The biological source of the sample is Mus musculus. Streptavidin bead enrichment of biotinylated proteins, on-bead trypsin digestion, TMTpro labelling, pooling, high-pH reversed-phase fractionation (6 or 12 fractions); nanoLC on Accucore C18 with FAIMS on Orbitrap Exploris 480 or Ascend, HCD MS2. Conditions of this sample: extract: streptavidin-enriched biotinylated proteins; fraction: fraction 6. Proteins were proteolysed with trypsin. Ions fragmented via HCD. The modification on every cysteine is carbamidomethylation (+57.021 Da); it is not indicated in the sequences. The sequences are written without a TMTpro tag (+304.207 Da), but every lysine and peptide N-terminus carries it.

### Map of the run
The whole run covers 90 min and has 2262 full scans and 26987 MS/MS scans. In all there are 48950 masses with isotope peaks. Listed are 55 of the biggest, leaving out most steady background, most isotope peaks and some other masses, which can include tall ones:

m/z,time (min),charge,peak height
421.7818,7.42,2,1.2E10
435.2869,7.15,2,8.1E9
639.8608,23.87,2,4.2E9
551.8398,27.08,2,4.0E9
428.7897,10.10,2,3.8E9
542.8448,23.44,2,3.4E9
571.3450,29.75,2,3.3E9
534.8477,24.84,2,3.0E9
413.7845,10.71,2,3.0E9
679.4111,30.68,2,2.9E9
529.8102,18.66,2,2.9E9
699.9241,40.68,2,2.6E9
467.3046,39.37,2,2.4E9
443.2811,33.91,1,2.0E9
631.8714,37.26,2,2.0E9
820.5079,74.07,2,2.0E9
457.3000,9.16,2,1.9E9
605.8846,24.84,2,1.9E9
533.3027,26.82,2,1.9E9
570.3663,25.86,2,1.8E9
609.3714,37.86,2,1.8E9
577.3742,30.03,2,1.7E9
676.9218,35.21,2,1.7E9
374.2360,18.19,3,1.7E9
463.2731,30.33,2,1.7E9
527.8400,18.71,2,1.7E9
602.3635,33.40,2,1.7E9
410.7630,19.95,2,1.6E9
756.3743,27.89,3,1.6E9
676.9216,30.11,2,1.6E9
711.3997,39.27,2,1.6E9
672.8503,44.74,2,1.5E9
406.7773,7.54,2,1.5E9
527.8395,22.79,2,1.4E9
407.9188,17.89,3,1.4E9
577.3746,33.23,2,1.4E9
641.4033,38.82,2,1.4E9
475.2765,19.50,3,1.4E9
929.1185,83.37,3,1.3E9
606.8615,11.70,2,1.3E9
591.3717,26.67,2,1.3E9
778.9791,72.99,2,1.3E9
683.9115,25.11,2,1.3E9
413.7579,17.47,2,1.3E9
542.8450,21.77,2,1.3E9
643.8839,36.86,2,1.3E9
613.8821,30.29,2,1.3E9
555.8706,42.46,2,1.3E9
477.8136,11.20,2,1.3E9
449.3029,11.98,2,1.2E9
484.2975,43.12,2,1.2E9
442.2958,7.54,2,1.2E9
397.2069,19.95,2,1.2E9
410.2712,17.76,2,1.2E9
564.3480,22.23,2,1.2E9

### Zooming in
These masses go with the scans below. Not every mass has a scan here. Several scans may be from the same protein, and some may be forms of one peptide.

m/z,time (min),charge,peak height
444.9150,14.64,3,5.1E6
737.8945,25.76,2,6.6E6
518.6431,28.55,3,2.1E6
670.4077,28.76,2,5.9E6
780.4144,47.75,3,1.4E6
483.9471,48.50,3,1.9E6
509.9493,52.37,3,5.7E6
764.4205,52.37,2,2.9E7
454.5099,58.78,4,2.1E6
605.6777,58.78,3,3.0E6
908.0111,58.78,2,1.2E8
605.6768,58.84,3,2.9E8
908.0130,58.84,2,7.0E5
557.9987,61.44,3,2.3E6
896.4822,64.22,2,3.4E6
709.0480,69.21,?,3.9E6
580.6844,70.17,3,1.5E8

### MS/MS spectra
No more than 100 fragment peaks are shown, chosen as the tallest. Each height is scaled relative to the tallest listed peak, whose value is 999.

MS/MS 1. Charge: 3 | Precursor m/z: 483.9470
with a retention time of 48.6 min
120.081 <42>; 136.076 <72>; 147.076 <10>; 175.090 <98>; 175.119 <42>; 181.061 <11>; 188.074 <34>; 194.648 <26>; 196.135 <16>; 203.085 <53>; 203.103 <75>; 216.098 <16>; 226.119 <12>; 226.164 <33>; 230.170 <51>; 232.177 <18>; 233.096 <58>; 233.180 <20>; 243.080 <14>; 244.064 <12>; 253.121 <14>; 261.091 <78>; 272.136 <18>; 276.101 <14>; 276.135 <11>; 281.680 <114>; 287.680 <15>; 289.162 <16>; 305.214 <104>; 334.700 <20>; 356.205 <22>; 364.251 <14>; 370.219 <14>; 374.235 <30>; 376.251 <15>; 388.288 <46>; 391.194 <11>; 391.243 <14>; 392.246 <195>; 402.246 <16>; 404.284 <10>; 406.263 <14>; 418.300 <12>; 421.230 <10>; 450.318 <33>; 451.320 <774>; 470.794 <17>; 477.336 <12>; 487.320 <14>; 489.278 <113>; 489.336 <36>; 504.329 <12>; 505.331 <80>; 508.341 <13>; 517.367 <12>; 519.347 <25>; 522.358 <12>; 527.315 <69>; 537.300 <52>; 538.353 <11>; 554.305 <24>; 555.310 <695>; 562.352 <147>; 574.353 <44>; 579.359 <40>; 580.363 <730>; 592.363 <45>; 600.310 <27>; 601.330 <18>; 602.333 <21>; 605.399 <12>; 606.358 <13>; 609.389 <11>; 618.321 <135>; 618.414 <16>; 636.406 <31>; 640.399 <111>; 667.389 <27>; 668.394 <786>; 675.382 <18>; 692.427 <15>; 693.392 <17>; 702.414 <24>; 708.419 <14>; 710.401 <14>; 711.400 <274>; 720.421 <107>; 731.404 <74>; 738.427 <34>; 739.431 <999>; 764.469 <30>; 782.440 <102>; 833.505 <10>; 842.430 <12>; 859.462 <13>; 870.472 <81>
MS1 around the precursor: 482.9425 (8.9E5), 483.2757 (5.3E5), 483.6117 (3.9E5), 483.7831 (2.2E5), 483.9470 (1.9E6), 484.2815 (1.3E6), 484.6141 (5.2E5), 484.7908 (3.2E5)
Peptide call: LASYMEK
Assignment confidence: 0.80
Source protein: Keratin, type I cytoskeletal 9 (Krt9, Q6RHW0) (or a close relative), a common contaminant, if the peptide is right
Peak identities: 451.320 -> y1, 226.164 -> y1^2, 580.363 -> y2, 711.400 -> y3, 356.205 -> y3^2, 418.300 -> b1, 489.336 -> b2, 739.431 -> b4, 870.472 -> b5, 562.352 -> y2-H2O, 281.680 -> y2-H2O^2, 693.392 -> y3-H2O, 233.096 -> int ME-CO, 243.080 -> int ME-H2O, 261.091 -> int ME, 136.076 -> Y immonium, 305.214 -> cleaved tag

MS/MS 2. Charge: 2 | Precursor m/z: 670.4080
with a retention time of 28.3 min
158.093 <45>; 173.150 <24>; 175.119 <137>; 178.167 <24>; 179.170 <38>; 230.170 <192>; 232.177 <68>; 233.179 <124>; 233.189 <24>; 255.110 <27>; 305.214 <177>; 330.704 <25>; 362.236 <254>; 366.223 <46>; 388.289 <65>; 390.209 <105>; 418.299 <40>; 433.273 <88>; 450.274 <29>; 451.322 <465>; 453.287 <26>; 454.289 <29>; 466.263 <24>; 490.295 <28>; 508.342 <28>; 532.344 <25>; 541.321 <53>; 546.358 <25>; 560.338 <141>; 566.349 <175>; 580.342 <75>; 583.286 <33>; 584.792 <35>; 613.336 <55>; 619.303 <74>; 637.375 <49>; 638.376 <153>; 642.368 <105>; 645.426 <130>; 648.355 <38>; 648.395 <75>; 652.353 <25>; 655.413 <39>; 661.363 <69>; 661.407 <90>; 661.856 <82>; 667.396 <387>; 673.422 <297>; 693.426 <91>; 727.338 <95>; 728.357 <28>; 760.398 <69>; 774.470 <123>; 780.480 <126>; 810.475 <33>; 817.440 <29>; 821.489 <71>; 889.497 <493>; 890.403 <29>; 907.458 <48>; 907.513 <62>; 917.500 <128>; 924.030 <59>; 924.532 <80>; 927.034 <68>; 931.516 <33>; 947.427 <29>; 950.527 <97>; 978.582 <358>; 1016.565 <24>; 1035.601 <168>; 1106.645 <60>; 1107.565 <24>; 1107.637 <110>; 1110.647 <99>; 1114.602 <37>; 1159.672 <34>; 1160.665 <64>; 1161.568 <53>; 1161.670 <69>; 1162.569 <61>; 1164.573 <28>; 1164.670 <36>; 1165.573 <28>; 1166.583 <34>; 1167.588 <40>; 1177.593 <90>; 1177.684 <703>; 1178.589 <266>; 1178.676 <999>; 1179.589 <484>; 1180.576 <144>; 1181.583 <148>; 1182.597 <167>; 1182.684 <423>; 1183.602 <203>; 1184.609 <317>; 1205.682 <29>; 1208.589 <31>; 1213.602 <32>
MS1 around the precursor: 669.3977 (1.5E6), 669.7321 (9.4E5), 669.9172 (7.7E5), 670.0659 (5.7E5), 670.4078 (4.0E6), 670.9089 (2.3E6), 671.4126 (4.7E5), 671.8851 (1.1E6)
Peptide call: GPTITDK
Assignment confidence: 0.95
Source protein: Potassium voltage-gated channel subfamily KQT member 2 (Kcnq2, Q9Z351)
Peak identities: 451.322 -> y1, 566.349 -> y2, 667.396 -> y3, 780.480 -> y4, 978.582 -> y6, 362.236 -> b1, 560.338 -> b3, 673.422 -> b4, 774.470 -> b5, 889.497 -> b6, 655.413 -> b4-H2O, 532.344 -> a3, 645.426 -> a4, 661.407 -> precursor-H2O^2, 305.214 -> cleaved tag

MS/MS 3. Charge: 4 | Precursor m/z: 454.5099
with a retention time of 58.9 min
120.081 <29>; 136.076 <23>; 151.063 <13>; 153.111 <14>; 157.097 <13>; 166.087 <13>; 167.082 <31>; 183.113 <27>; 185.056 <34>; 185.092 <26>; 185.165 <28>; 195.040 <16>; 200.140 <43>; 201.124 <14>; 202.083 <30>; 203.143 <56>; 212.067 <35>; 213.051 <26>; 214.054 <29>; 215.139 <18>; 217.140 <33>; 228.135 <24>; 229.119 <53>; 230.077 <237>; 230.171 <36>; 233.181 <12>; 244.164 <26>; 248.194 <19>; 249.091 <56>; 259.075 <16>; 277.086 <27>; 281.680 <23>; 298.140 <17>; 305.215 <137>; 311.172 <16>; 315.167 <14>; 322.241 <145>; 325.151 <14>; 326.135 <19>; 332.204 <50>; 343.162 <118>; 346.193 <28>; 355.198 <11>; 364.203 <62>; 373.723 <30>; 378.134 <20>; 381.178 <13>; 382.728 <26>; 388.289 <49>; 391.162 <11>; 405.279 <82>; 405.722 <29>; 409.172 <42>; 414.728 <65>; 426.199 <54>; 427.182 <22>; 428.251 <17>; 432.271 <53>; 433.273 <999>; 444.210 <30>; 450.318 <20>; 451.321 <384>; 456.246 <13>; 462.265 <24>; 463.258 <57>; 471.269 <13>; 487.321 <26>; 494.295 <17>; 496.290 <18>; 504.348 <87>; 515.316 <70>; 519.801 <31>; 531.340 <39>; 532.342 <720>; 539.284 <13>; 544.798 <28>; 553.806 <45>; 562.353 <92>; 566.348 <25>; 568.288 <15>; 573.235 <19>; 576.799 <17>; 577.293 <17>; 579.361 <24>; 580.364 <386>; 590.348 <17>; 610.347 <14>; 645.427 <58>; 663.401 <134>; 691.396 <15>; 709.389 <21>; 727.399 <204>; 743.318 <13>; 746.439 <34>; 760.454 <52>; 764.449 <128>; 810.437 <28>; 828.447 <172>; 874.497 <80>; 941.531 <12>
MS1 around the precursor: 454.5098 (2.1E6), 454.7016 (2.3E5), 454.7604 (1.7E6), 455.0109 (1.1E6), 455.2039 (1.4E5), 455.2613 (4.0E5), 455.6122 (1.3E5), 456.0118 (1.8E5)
Peptide call: QVLDNLTM(+15.99)EK
Assignment confidence: 0.99
Source protein: Keratin, type I cytoskeletal 9 (KRT9, P35527, Homo sapiens) (or a close relative), a common contaminant
Peak identities: 451.321 -> y1, 580.364 -> y2, 727.399 -> y3, 364.203 -> y3^2, 828.447 -> y4, 414.728 -> y4^2, 941.531 -> y5, 471.269 -> y5^2, 433.273 -> b1, 532.342 -> b2, 645.427 -> b3, 760.454 -> b4, 874.497 -> b5, 562.353 -> y2-H2O, 281.680 -> y2-H2O^2, 663.401 -> y3-CH4SO, 709.389 -> y3-H2O, 332.204 -> y3-CH4SO^2, 355.198 -> y3-H2O^2, 764.449 -> y4-CH4SO, 810.437 -> y4-H2O, 382.728 -> y4-CH4SO^2, 405.722 -> y4-H2O^2, 462.265 -> y5-H2O^2, 576.799 -> y7-H2O^2, 577.293 -> y7-NH3^2, 515.316 -> b2-NH3, 405.279 -> a1, 504.348 -> a2, 200.140 -> int NL-CO, 201.124 -> int LD-CO, 202.083 -> int DN-CO, 215.139 -> int LT, 228.135 -> int NL, 229.119 -> int LD, 230.077 -> int DN, 249.091 -> int TM(+15.99), 259.075 -> int M(+15.99)E-H2O, 277.086 -> int M(+15.99)E, 343.162 -> int LDN, 378.134 -> int TM(+15.99)E, 444.210 -> int DNLT, 456.246 -> int LDNL, 305.215 -> cleaved tag

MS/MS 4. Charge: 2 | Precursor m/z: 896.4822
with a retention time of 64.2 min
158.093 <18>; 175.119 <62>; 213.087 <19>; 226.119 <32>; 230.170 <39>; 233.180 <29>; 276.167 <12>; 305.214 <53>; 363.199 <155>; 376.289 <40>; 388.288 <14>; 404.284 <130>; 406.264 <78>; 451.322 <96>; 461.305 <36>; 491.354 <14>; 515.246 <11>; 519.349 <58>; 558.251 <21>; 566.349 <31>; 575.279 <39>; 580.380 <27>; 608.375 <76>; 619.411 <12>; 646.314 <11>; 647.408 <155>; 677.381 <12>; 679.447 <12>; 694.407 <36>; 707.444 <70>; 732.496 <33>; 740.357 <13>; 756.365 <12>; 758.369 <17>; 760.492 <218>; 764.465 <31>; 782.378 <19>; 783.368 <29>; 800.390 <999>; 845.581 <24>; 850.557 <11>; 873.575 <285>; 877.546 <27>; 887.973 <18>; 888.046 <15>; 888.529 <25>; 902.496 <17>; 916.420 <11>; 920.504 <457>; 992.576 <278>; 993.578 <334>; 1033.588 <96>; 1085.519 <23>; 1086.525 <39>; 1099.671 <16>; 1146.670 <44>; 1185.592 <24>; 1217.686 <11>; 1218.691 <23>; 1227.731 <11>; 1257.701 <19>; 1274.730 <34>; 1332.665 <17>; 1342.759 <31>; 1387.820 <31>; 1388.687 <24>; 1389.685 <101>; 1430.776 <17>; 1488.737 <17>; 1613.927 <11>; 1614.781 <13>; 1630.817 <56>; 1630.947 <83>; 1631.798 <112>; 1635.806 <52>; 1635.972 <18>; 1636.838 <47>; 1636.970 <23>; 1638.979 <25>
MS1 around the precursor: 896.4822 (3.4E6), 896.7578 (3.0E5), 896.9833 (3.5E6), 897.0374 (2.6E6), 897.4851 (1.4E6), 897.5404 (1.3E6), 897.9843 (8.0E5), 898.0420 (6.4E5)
Peptide call: VGFVGLDPGAPDSTR
Assignment confidence: 0.99
Source protein: Potassium voltage-gated channel subfamily KQT member 2 (Kcnq2, Q9Z351)
Peak identities: 175.119 -> y1, 276.167 -> y2, 363.199 -> y3, 575.279 -> y5, 646.314 -> y6, 800.390 -> y8, 1085.519 -> y11, 1388.687 -> y14, 404.284 -> b1, 461.305 -> b2, 608.375 -> b3, 707.444 -> b4, 764.465 -> b5, 877.546 -> b6, 992.576 -> b7, 1217.686 -> b10, 158.093 -> y1-NH3, 558.251 -> y5-NH3, 782.378 -> y8-H2O, 783.368 -> y8-NH3, 376.289 -> a1, 580.380 -> a3, 679.447 -> a4, 887.973 -> precursor-NH3^2, 213.087 -> int DP, 226.119 -> int PGA, 305.214 -> cleaved tag, 993.578 -> b7+i

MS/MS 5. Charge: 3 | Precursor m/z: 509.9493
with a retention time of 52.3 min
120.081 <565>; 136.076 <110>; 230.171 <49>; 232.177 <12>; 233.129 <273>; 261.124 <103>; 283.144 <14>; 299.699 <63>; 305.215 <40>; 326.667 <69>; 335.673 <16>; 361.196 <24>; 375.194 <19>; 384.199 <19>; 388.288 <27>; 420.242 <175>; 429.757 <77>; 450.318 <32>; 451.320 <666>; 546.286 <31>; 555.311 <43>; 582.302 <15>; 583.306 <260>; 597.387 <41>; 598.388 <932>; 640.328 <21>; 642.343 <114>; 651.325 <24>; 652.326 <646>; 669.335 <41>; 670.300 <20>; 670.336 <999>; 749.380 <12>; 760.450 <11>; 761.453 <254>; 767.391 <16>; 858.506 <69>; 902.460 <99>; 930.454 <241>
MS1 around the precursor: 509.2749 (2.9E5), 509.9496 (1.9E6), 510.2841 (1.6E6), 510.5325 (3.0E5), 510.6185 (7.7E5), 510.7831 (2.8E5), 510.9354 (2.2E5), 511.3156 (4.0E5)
Peptide call: DYSPYFK
Assignment confidence: 0.99
Source protein: Keratin, type I cytoskeletal 14 (KRT14, P02533, Homo sapiens) (or a close relative), a common contaminant
Peak identities: 451.320 -> y1, 598.388 -> y2, 299.699 -> y2^2, 761.453 -> y3, 858.506 -> y4, 429.757 -> y4^2, 420.242 -> b1, 583.306 -> b2, 670.336 -> b3, 767.391 -> b4, 930.454 -> b5, 546.286 -> y6-NH3^2, 652.326 -> b3-H2O, 749.380 -> b4-H2O, 555.311 -> a2, 642.343 -> a3, 902.460 -> a5, 233.129 -> int PY-CO, 261.124 -> int PY, 120.081 -> F immonium, 136.076 -> Y immonium, 305.215 -> cleaved tag

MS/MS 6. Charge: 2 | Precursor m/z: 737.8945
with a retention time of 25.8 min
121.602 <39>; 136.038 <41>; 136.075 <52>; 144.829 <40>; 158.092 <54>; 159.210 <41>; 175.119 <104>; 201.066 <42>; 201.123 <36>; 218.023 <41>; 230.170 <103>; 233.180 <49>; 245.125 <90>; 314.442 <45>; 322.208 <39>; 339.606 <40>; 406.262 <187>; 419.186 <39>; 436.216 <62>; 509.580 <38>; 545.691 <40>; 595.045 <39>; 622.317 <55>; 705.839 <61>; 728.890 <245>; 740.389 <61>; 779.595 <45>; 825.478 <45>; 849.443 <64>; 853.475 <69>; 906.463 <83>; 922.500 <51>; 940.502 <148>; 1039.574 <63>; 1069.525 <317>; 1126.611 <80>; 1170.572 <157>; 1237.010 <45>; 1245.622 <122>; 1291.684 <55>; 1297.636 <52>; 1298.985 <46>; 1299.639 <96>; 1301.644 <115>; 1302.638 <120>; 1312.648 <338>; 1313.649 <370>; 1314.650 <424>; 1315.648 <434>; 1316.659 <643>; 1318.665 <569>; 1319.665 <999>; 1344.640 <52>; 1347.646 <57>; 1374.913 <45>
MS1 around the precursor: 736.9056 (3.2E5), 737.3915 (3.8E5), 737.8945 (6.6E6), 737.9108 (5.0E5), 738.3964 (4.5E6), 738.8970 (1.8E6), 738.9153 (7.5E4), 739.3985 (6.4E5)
Peptide call: TYGGGLSVSSSR
Assignment confidence: 0.99
Source protein: Keratin, type I cytoskeletal 14 (KRT14, P02533, Homo sapiens) (or a close relative), a common contaminant
Peak identities: 175.119 -> y1, 436.216 -> y4, 622.317 -> y6, 849.443 -> y9, 906.463 -> y10, 1069.525 -> y11, 406.262 -> b1, 740.389 -> b5, 853.475 -> b6, 940.502 -> b7, 1039.574 -> b8, 1126.611 -> b9, 158.092 -> y1-NH3, 245.125 -> y2-NH3, 419.186 -> y4-NH3, 922.500 -> b7-H2O, 825.478 -> a6, 728.890 -> precursor-H2O^2, 136.075 -> Y immonium

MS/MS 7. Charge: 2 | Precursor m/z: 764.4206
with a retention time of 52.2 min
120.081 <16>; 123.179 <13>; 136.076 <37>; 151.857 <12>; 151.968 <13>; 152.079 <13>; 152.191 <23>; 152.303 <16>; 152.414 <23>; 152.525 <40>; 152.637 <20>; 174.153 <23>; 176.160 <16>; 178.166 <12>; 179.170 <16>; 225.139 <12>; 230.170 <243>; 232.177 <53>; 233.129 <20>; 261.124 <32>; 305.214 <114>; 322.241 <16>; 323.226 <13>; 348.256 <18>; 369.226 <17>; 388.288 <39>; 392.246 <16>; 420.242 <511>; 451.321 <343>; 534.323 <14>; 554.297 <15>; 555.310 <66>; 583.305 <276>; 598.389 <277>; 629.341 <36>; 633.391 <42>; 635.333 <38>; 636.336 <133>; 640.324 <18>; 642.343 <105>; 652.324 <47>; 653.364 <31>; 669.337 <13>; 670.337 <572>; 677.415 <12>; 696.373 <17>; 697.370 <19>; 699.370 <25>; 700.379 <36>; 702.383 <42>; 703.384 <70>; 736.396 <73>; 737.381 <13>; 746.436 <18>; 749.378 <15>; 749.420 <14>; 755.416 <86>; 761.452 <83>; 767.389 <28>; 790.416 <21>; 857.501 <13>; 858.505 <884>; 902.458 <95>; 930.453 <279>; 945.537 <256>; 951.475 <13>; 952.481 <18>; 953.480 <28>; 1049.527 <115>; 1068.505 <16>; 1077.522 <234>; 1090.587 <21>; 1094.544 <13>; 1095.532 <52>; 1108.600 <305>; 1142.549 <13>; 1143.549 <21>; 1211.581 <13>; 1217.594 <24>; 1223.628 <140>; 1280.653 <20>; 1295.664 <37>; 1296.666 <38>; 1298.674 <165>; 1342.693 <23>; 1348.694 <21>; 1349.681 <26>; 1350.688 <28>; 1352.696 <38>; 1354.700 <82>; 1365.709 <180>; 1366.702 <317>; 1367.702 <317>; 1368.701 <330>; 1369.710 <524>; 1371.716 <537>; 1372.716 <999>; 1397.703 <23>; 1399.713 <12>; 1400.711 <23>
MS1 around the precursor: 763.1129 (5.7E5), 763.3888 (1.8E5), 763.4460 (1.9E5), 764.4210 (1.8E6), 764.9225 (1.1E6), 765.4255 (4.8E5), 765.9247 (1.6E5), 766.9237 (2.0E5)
Same neutral mass as scan 5, at another charge and at about the same time. The peaks in common include scan 5's b2, b3, b4, b5, y1, y2, y3 and y4.
Peptide call: DYSPYFK
Assignment confidence: 0.99
Source protein: Keratin, type I cytoskeletal 14 (KRT14, P02533, Homo sapiens) (or a close relative), a common contaminant
Peak identities: 451.321 -> y1, 598.389 -> y2, 761.452 -> y3, 858.505 -> y4, 945.537 -> y5, 1108.600 -> y6, 420.242 -> b1, 583.305 -> b2, 670.337 -> b3, 767.389 -> b4, 930.453 -> b5, 1077.522 -> b6, 1090.587 -> y6-H2O, 652.324 -> b3-H2O, 749.378 -> b4-H2O, 392.246 -> a1, 555.310 -> a2, 642.343 -> a3, 902.458 -> a5, 1049.527 -> a6, 755.416 -> precursor-H2O^2, 233.129 -> int PY-CO, 261.124 -> int PY, 120.081 -> F immonium, 136.076 -> Y immonium, 305.214 -> cleaved tag

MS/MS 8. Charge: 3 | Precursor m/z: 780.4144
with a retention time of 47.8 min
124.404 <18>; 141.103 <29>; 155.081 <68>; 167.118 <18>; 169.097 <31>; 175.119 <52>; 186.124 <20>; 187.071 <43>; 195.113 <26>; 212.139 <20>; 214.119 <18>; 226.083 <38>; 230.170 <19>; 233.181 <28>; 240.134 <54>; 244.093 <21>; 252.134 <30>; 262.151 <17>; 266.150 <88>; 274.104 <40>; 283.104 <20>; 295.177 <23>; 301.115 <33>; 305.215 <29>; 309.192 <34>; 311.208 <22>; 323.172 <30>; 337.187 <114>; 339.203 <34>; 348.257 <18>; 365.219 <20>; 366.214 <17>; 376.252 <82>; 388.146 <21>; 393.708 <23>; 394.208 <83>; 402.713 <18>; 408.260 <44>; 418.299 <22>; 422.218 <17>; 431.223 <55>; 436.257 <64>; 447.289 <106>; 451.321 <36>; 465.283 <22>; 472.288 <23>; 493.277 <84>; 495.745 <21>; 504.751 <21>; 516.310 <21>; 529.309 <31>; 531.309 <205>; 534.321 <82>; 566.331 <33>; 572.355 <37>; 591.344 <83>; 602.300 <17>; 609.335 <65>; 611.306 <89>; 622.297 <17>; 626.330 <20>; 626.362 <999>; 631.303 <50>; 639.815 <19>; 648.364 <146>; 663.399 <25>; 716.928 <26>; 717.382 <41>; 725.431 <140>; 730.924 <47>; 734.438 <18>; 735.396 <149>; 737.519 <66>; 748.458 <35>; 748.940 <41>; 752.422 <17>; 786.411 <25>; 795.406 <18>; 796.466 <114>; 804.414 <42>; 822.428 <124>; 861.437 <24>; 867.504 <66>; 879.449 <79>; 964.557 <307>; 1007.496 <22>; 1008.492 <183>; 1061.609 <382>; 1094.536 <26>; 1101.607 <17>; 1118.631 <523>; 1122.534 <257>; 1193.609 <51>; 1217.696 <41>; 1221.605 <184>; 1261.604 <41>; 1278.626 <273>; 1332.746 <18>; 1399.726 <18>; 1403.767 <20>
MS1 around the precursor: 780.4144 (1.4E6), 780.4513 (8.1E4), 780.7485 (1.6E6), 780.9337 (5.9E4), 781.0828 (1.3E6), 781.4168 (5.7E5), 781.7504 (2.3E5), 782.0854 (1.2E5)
Peptide call: AASGGSSGENVGPPAAVPGPLSR
Assignment confidence: 0.99
Source protein: Isoform 2 of Serine/threonine-protein kinase TAO2 (Taok2, Q6ZQ29-2) (or a close relative)
Peak identities: 175.119 -> y1, 262.151 -> y2, 472.288 -> y4, 529.309 -> y5, 626.362 -> y6, 725.431 -> y7, 796.466 -> y8, 867.504 -> y9, 964.557 -> y10, 1061.609 -> y11, 531.309 -> y11^2, 1118.631 -> y12, 1217.696 -> y13, 376.252 -> b1, 447.289 -> b2, 534.321 -> b3, 591.344 -> b4, 648.364 -> b5, 735.396 -> b6, 822.428 -> b7, 879.449 -> b8, 1008.492 -> b9, 1122.534 -> b10, 1221.605 -> b11, 1278.626 -> b12, 609.335 -> y6-NH3, 1101.607 -> y12-NH3, 516.310 -> b3-H2O, 717.382 -> b6-H2O, 804.414 -> b7-H2O, 861.437 -> b8-H2O, 1261.604 -> b12-NH3, 348.257 -> a1, 1094.536 -> a10, 1193.609 -> a11, 141.103 -> int PA-CO, 155.081 -> int GP, 167.118 -> int PP-CO, 169.097 -> int PA, 186.124 -> int NV-CO, 187.071 -> int GE, 195.113 -> int PP, 214.119 -> int NV, 226.083 -> int EN-H2O, 240.134 -> int PAA, 244.093 -> int EN, 252.134 -> int GPP, 266.150 -> int PPA, 274.104 -> int SGE, 283.104 -> int GEN-H2O, 301.115 -> int GEN, 323.172 -> int GPPA, 337.187 -> int PPAA, 339.203 -> int PAAV, 365.219 -> int PGPL, 388.146 -> int SGEN, 436.257 -> int PPAAV, 493.277 -> int PAAVPG, 305.215 -> cleaved tag

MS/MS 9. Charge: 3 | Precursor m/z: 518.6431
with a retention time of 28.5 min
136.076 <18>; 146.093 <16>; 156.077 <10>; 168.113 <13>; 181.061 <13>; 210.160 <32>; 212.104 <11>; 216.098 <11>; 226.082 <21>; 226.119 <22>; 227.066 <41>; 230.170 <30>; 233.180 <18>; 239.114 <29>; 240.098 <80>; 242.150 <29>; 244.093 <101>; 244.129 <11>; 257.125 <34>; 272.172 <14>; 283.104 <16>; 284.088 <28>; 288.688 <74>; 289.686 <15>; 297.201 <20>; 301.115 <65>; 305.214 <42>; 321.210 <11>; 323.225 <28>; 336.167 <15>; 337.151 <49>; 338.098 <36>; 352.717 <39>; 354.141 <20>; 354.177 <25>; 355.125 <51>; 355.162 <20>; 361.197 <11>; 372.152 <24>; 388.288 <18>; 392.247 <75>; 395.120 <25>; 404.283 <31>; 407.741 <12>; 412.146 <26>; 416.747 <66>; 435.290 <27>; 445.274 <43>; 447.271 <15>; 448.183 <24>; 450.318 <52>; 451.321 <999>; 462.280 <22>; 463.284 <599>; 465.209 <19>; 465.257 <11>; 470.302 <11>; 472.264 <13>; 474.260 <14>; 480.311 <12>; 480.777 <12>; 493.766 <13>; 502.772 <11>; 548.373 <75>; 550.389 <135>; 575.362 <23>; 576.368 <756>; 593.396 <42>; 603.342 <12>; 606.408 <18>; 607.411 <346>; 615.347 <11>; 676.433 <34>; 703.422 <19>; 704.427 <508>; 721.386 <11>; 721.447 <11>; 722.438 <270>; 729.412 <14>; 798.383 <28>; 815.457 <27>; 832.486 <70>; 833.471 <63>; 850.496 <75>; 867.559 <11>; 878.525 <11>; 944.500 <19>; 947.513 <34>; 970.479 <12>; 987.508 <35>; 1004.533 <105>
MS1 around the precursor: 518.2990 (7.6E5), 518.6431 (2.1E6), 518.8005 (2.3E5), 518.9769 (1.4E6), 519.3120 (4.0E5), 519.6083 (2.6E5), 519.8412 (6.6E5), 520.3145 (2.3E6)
Peptide call: SALQQDGVK
Assignment confidence: 0.99
Source protein: Rho-related GTP-binding protein RhoG (Rhog, P84096)
Peak identities: 451.321 -> y1, 550.389 -> y2, 607.411 -> y3, 722.438 -> y4, 850.496 -> y5, 392.247 -> b1, 463.284 -> b2, 576.368 -> b3, 704.427 -> b4, 832.486 -> b5, 947.513 -> b6, 1004.533 -> b7, 352.717 -> y4-H2O^2, 833.471 -> y5-NH3, 416.747 -> y5-H2O^2, 480.777 -> y6-H2O^2, 445.274 -> b2-H2O, 815.457 -> b5-NH3, 987.508 -> b7-NH3, 435.290 -> a2, 548.373 -> a3, 676.433 -> a4, 216.098 -> int QD-CO, 242.150 -> int LQ, 244.093 -> int QD, 257.125 -> int QQ, 301.115 -> int QDG, 372.152 -> int QQD, 305.214 -> cleaved tag

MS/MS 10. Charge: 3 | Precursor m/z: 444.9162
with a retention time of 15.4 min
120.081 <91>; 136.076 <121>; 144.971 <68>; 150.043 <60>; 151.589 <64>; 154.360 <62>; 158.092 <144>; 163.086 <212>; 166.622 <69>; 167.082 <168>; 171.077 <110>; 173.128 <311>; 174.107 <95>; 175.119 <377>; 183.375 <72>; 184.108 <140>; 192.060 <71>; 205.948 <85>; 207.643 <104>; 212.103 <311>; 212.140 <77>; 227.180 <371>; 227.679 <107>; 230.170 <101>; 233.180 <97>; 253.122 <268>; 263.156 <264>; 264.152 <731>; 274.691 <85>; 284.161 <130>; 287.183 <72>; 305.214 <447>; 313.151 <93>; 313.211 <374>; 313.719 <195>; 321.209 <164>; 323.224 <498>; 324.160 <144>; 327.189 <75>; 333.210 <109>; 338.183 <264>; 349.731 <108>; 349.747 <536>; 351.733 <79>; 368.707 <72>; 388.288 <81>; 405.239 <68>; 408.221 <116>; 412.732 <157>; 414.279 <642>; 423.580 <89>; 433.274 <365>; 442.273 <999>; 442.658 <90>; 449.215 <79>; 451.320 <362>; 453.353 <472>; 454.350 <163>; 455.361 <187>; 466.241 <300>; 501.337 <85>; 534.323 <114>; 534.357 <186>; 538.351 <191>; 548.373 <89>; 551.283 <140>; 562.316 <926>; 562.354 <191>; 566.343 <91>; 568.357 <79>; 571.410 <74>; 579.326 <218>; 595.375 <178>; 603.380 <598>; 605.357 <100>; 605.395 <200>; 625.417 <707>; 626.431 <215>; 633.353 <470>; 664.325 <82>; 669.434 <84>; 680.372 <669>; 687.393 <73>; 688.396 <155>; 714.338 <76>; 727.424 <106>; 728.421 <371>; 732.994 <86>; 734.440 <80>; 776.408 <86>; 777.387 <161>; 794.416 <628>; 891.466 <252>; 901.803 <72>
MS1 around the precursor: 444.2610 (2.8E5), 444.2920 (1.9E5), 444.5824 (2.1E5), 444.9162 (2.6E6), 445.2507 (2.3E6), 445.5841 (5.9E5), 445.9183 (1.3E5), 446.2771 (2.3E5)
Peptide call: HPNTIQYR
Assignment confidence: 0.99
Source protein: Isoform 2 of Serine/threonine-protein kinase TAO2 (Taok2, Q6ZQ29-2) (or a close relative)
Peak identities: 175.119 -> y1, 338.183 -> y2, 466.241 -> y3, 579.326 -> y4, 680.372 -> y5, 794.416 -> y6, 891.466 -> y7, 442.273 -> b1, 327.189 -> b3^2, 158.092 -> y1-NH3, 449.215 -> y3-NH3, 776.408 -> y6-H2O, 777.387 -> y6-NH3, 368.707 -> b4-H2O^2, 414.279 -> a1, 313.151 -> int PNT, 136.076 -> Y immonium, 305.214 -> cleaved tag

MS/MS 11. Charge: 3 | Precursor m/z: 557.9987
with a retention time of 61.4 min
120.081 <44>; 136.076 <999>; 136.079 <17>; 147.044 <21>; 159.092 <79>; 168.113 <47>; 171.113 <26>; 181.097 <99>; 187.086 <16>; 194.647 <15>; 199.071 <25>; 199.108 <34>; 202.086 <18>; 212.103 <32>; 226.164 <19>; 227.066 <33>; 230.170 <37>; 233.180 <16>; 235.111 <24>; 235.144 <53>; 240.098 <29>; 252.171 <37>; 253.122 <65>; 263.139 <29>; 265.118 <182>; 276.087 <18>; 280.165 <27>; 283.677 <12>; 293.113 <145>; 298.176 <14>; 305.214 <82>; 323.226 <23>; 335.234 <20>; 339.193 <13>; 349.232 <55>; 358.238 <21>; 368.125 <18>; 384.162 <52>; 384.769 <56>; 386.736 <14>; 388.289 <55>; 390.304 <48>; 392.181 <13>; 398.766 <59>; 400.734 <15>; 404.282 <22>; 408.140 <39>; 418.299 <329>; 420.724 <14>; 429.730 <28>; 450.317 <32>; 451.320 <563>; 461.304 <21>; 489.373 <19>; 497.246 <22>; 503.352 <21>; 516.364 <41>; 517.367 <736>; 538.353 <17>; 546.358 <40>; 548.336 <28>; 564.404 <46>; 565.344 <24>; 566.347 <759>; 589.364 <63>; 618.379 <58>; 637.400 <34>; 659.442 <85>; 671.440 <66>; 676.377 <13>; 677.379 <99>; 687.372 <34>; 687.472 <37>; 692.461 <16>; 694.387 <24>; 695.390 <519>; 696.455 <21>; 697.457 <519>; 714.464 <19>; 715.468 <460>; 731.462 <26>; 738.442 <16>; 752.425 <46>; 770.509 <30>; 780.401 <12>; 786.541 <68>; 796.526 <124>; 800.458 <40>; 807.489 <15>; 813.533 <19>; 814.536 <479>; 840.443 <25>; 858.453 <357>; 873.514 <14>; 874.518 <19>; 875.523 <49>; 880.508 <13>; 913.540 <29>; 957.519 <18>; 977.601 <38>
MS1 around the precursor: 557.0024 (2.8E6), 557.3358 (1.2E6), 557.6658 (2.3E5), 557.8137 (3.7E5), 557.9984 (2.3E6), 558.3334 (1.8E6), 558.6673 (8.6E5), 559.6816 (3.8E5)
Peptide call: IVPTVYEDK
Assignment confidence: 0.99
Source protein: Endoplasmic reticulum-Golgi intermediate compartment protein 1 (Ergic1, Q9DC16)
Peak identities: 451.320 -> y1, 226.164 -> y1^2, 566.347 -> y2, 283.677 -> y2^2, 695.390 -> y3, 858.453 -> y4, 429.730 -> y4^2, 957.519 -> y5, 418.299 -> b1, 517.367 -> b2, 715.468 -> b4, 814.536 -> b5, 977.601 -> b6, 548.336 -> y2-H2O, 677.379 -> y3-H2O, 339.193 -> y3-H2O^2, 840.443 -> y4-H2O, 420.724 -> y4-H2O^2, 697.457 -> b4-H2O, 796.526 -> b5-H2O, 390.304 -> a1, 489.373 -> a2, 687.472 -> a4, 786.541 -> a5, 171.113 -> int PT-CO, 181.097 -> int PT-H2O, 199.108 -> int PT, 235.144 -> int VY-CO, 263.139 -> int VY, 265.118 -> int YE-CO, 280.165 -> int VPT-H2O, 293.113 -> int YE, 298.176 -> int VPT, 392.181 -> int VYE, 408.140 -> int YED, 136.076 -> Y immonium, 305.214 -> cleaved tag

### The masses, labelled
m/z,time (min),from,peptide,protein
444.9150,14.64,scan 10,HPNTIQYR,Taok2 (or a close relative)
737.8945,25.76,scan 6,TYGGGLSVSSSR,"KRT14 of Homo sapiens (or a close relative), a contaminant"
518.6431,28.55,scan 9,SALQQDGVK,Rhog
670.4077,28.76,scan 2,GPTITDK,Kcnq2
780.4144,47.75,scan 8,AASGGSSGENVGPPAAVPGPLSR,Taok2 (or a close relative)
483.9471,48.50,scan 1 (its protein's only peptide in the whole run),LASYMEK (uncertain),"Krt9 (or a close relative), a contaminant, if the peptide is right (rests on one peptide)"
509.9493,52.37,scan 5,DYSPYFK,"KRT14 of Homo sapiens (or a close relative), a contaminant"
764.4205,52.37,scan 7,DYSPYFK,"KRT14 of Homo sapiens (or a close relative), a contaminant"
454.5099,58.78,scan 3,QVLDNLTM(+15.99)EK,"KRT9 of Homo sapiens (or a close relative), a contaminant"
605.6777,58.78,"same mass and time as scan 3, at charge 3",QVLDNLTM(+15.99)EK,"KRT9 of Homo sapiens (or a close relative), a contaminant"
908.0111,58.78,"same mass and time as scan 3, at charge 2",QVLDNLTM(+15.99)EK,"KRT9 of Homo sapiens (or a close relative), a contaminant"
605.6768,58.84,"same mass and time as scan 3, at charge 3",QVLDNLTM(+15.99)EK,"KRT9 of Homo sapiens (or a close relative), a contaminant"
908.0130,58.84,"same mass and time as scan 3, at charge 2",QVLDNLTM(+15.99)EK,"KRT9 of Homo sapiens (or a close relative), a contaminant"
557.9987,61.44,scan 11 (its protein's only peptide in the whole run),IVPTVYEDK,Ergic1 (rests on one peptide)
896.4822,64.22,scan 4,VGFVGLDPGAPDSTR,Kcnq2
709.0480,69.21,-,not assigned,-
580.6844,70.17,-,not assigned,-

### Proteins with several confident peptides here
- Scans 2 and 4: 2 peptides of Potassium voltage-gated channel subfamily KQT member 2 (Kcnq2, Q9Z351). These scans cover residues 22-36 and 605-611 of its 759 residues.
- Scans 5, 6 and 7: 2 peptides of Keratin, type I cytoskeletal 14 (KRT14, P02533, Homo sapiens), a common contaminant. These scans cover residues 45-56 and 161-167 of its 472 residues. 1 of the peptides could also come from a close relative.
- Scans 8 and 10: 2 peptides of Isoform 2 of Serine/threonine-protein kinase TAO2 (Taok2, Q6ZQ29-2). These scans cover residues 85-92 and 1016-1038 of its 1055 residues. Each could also come from a close relative.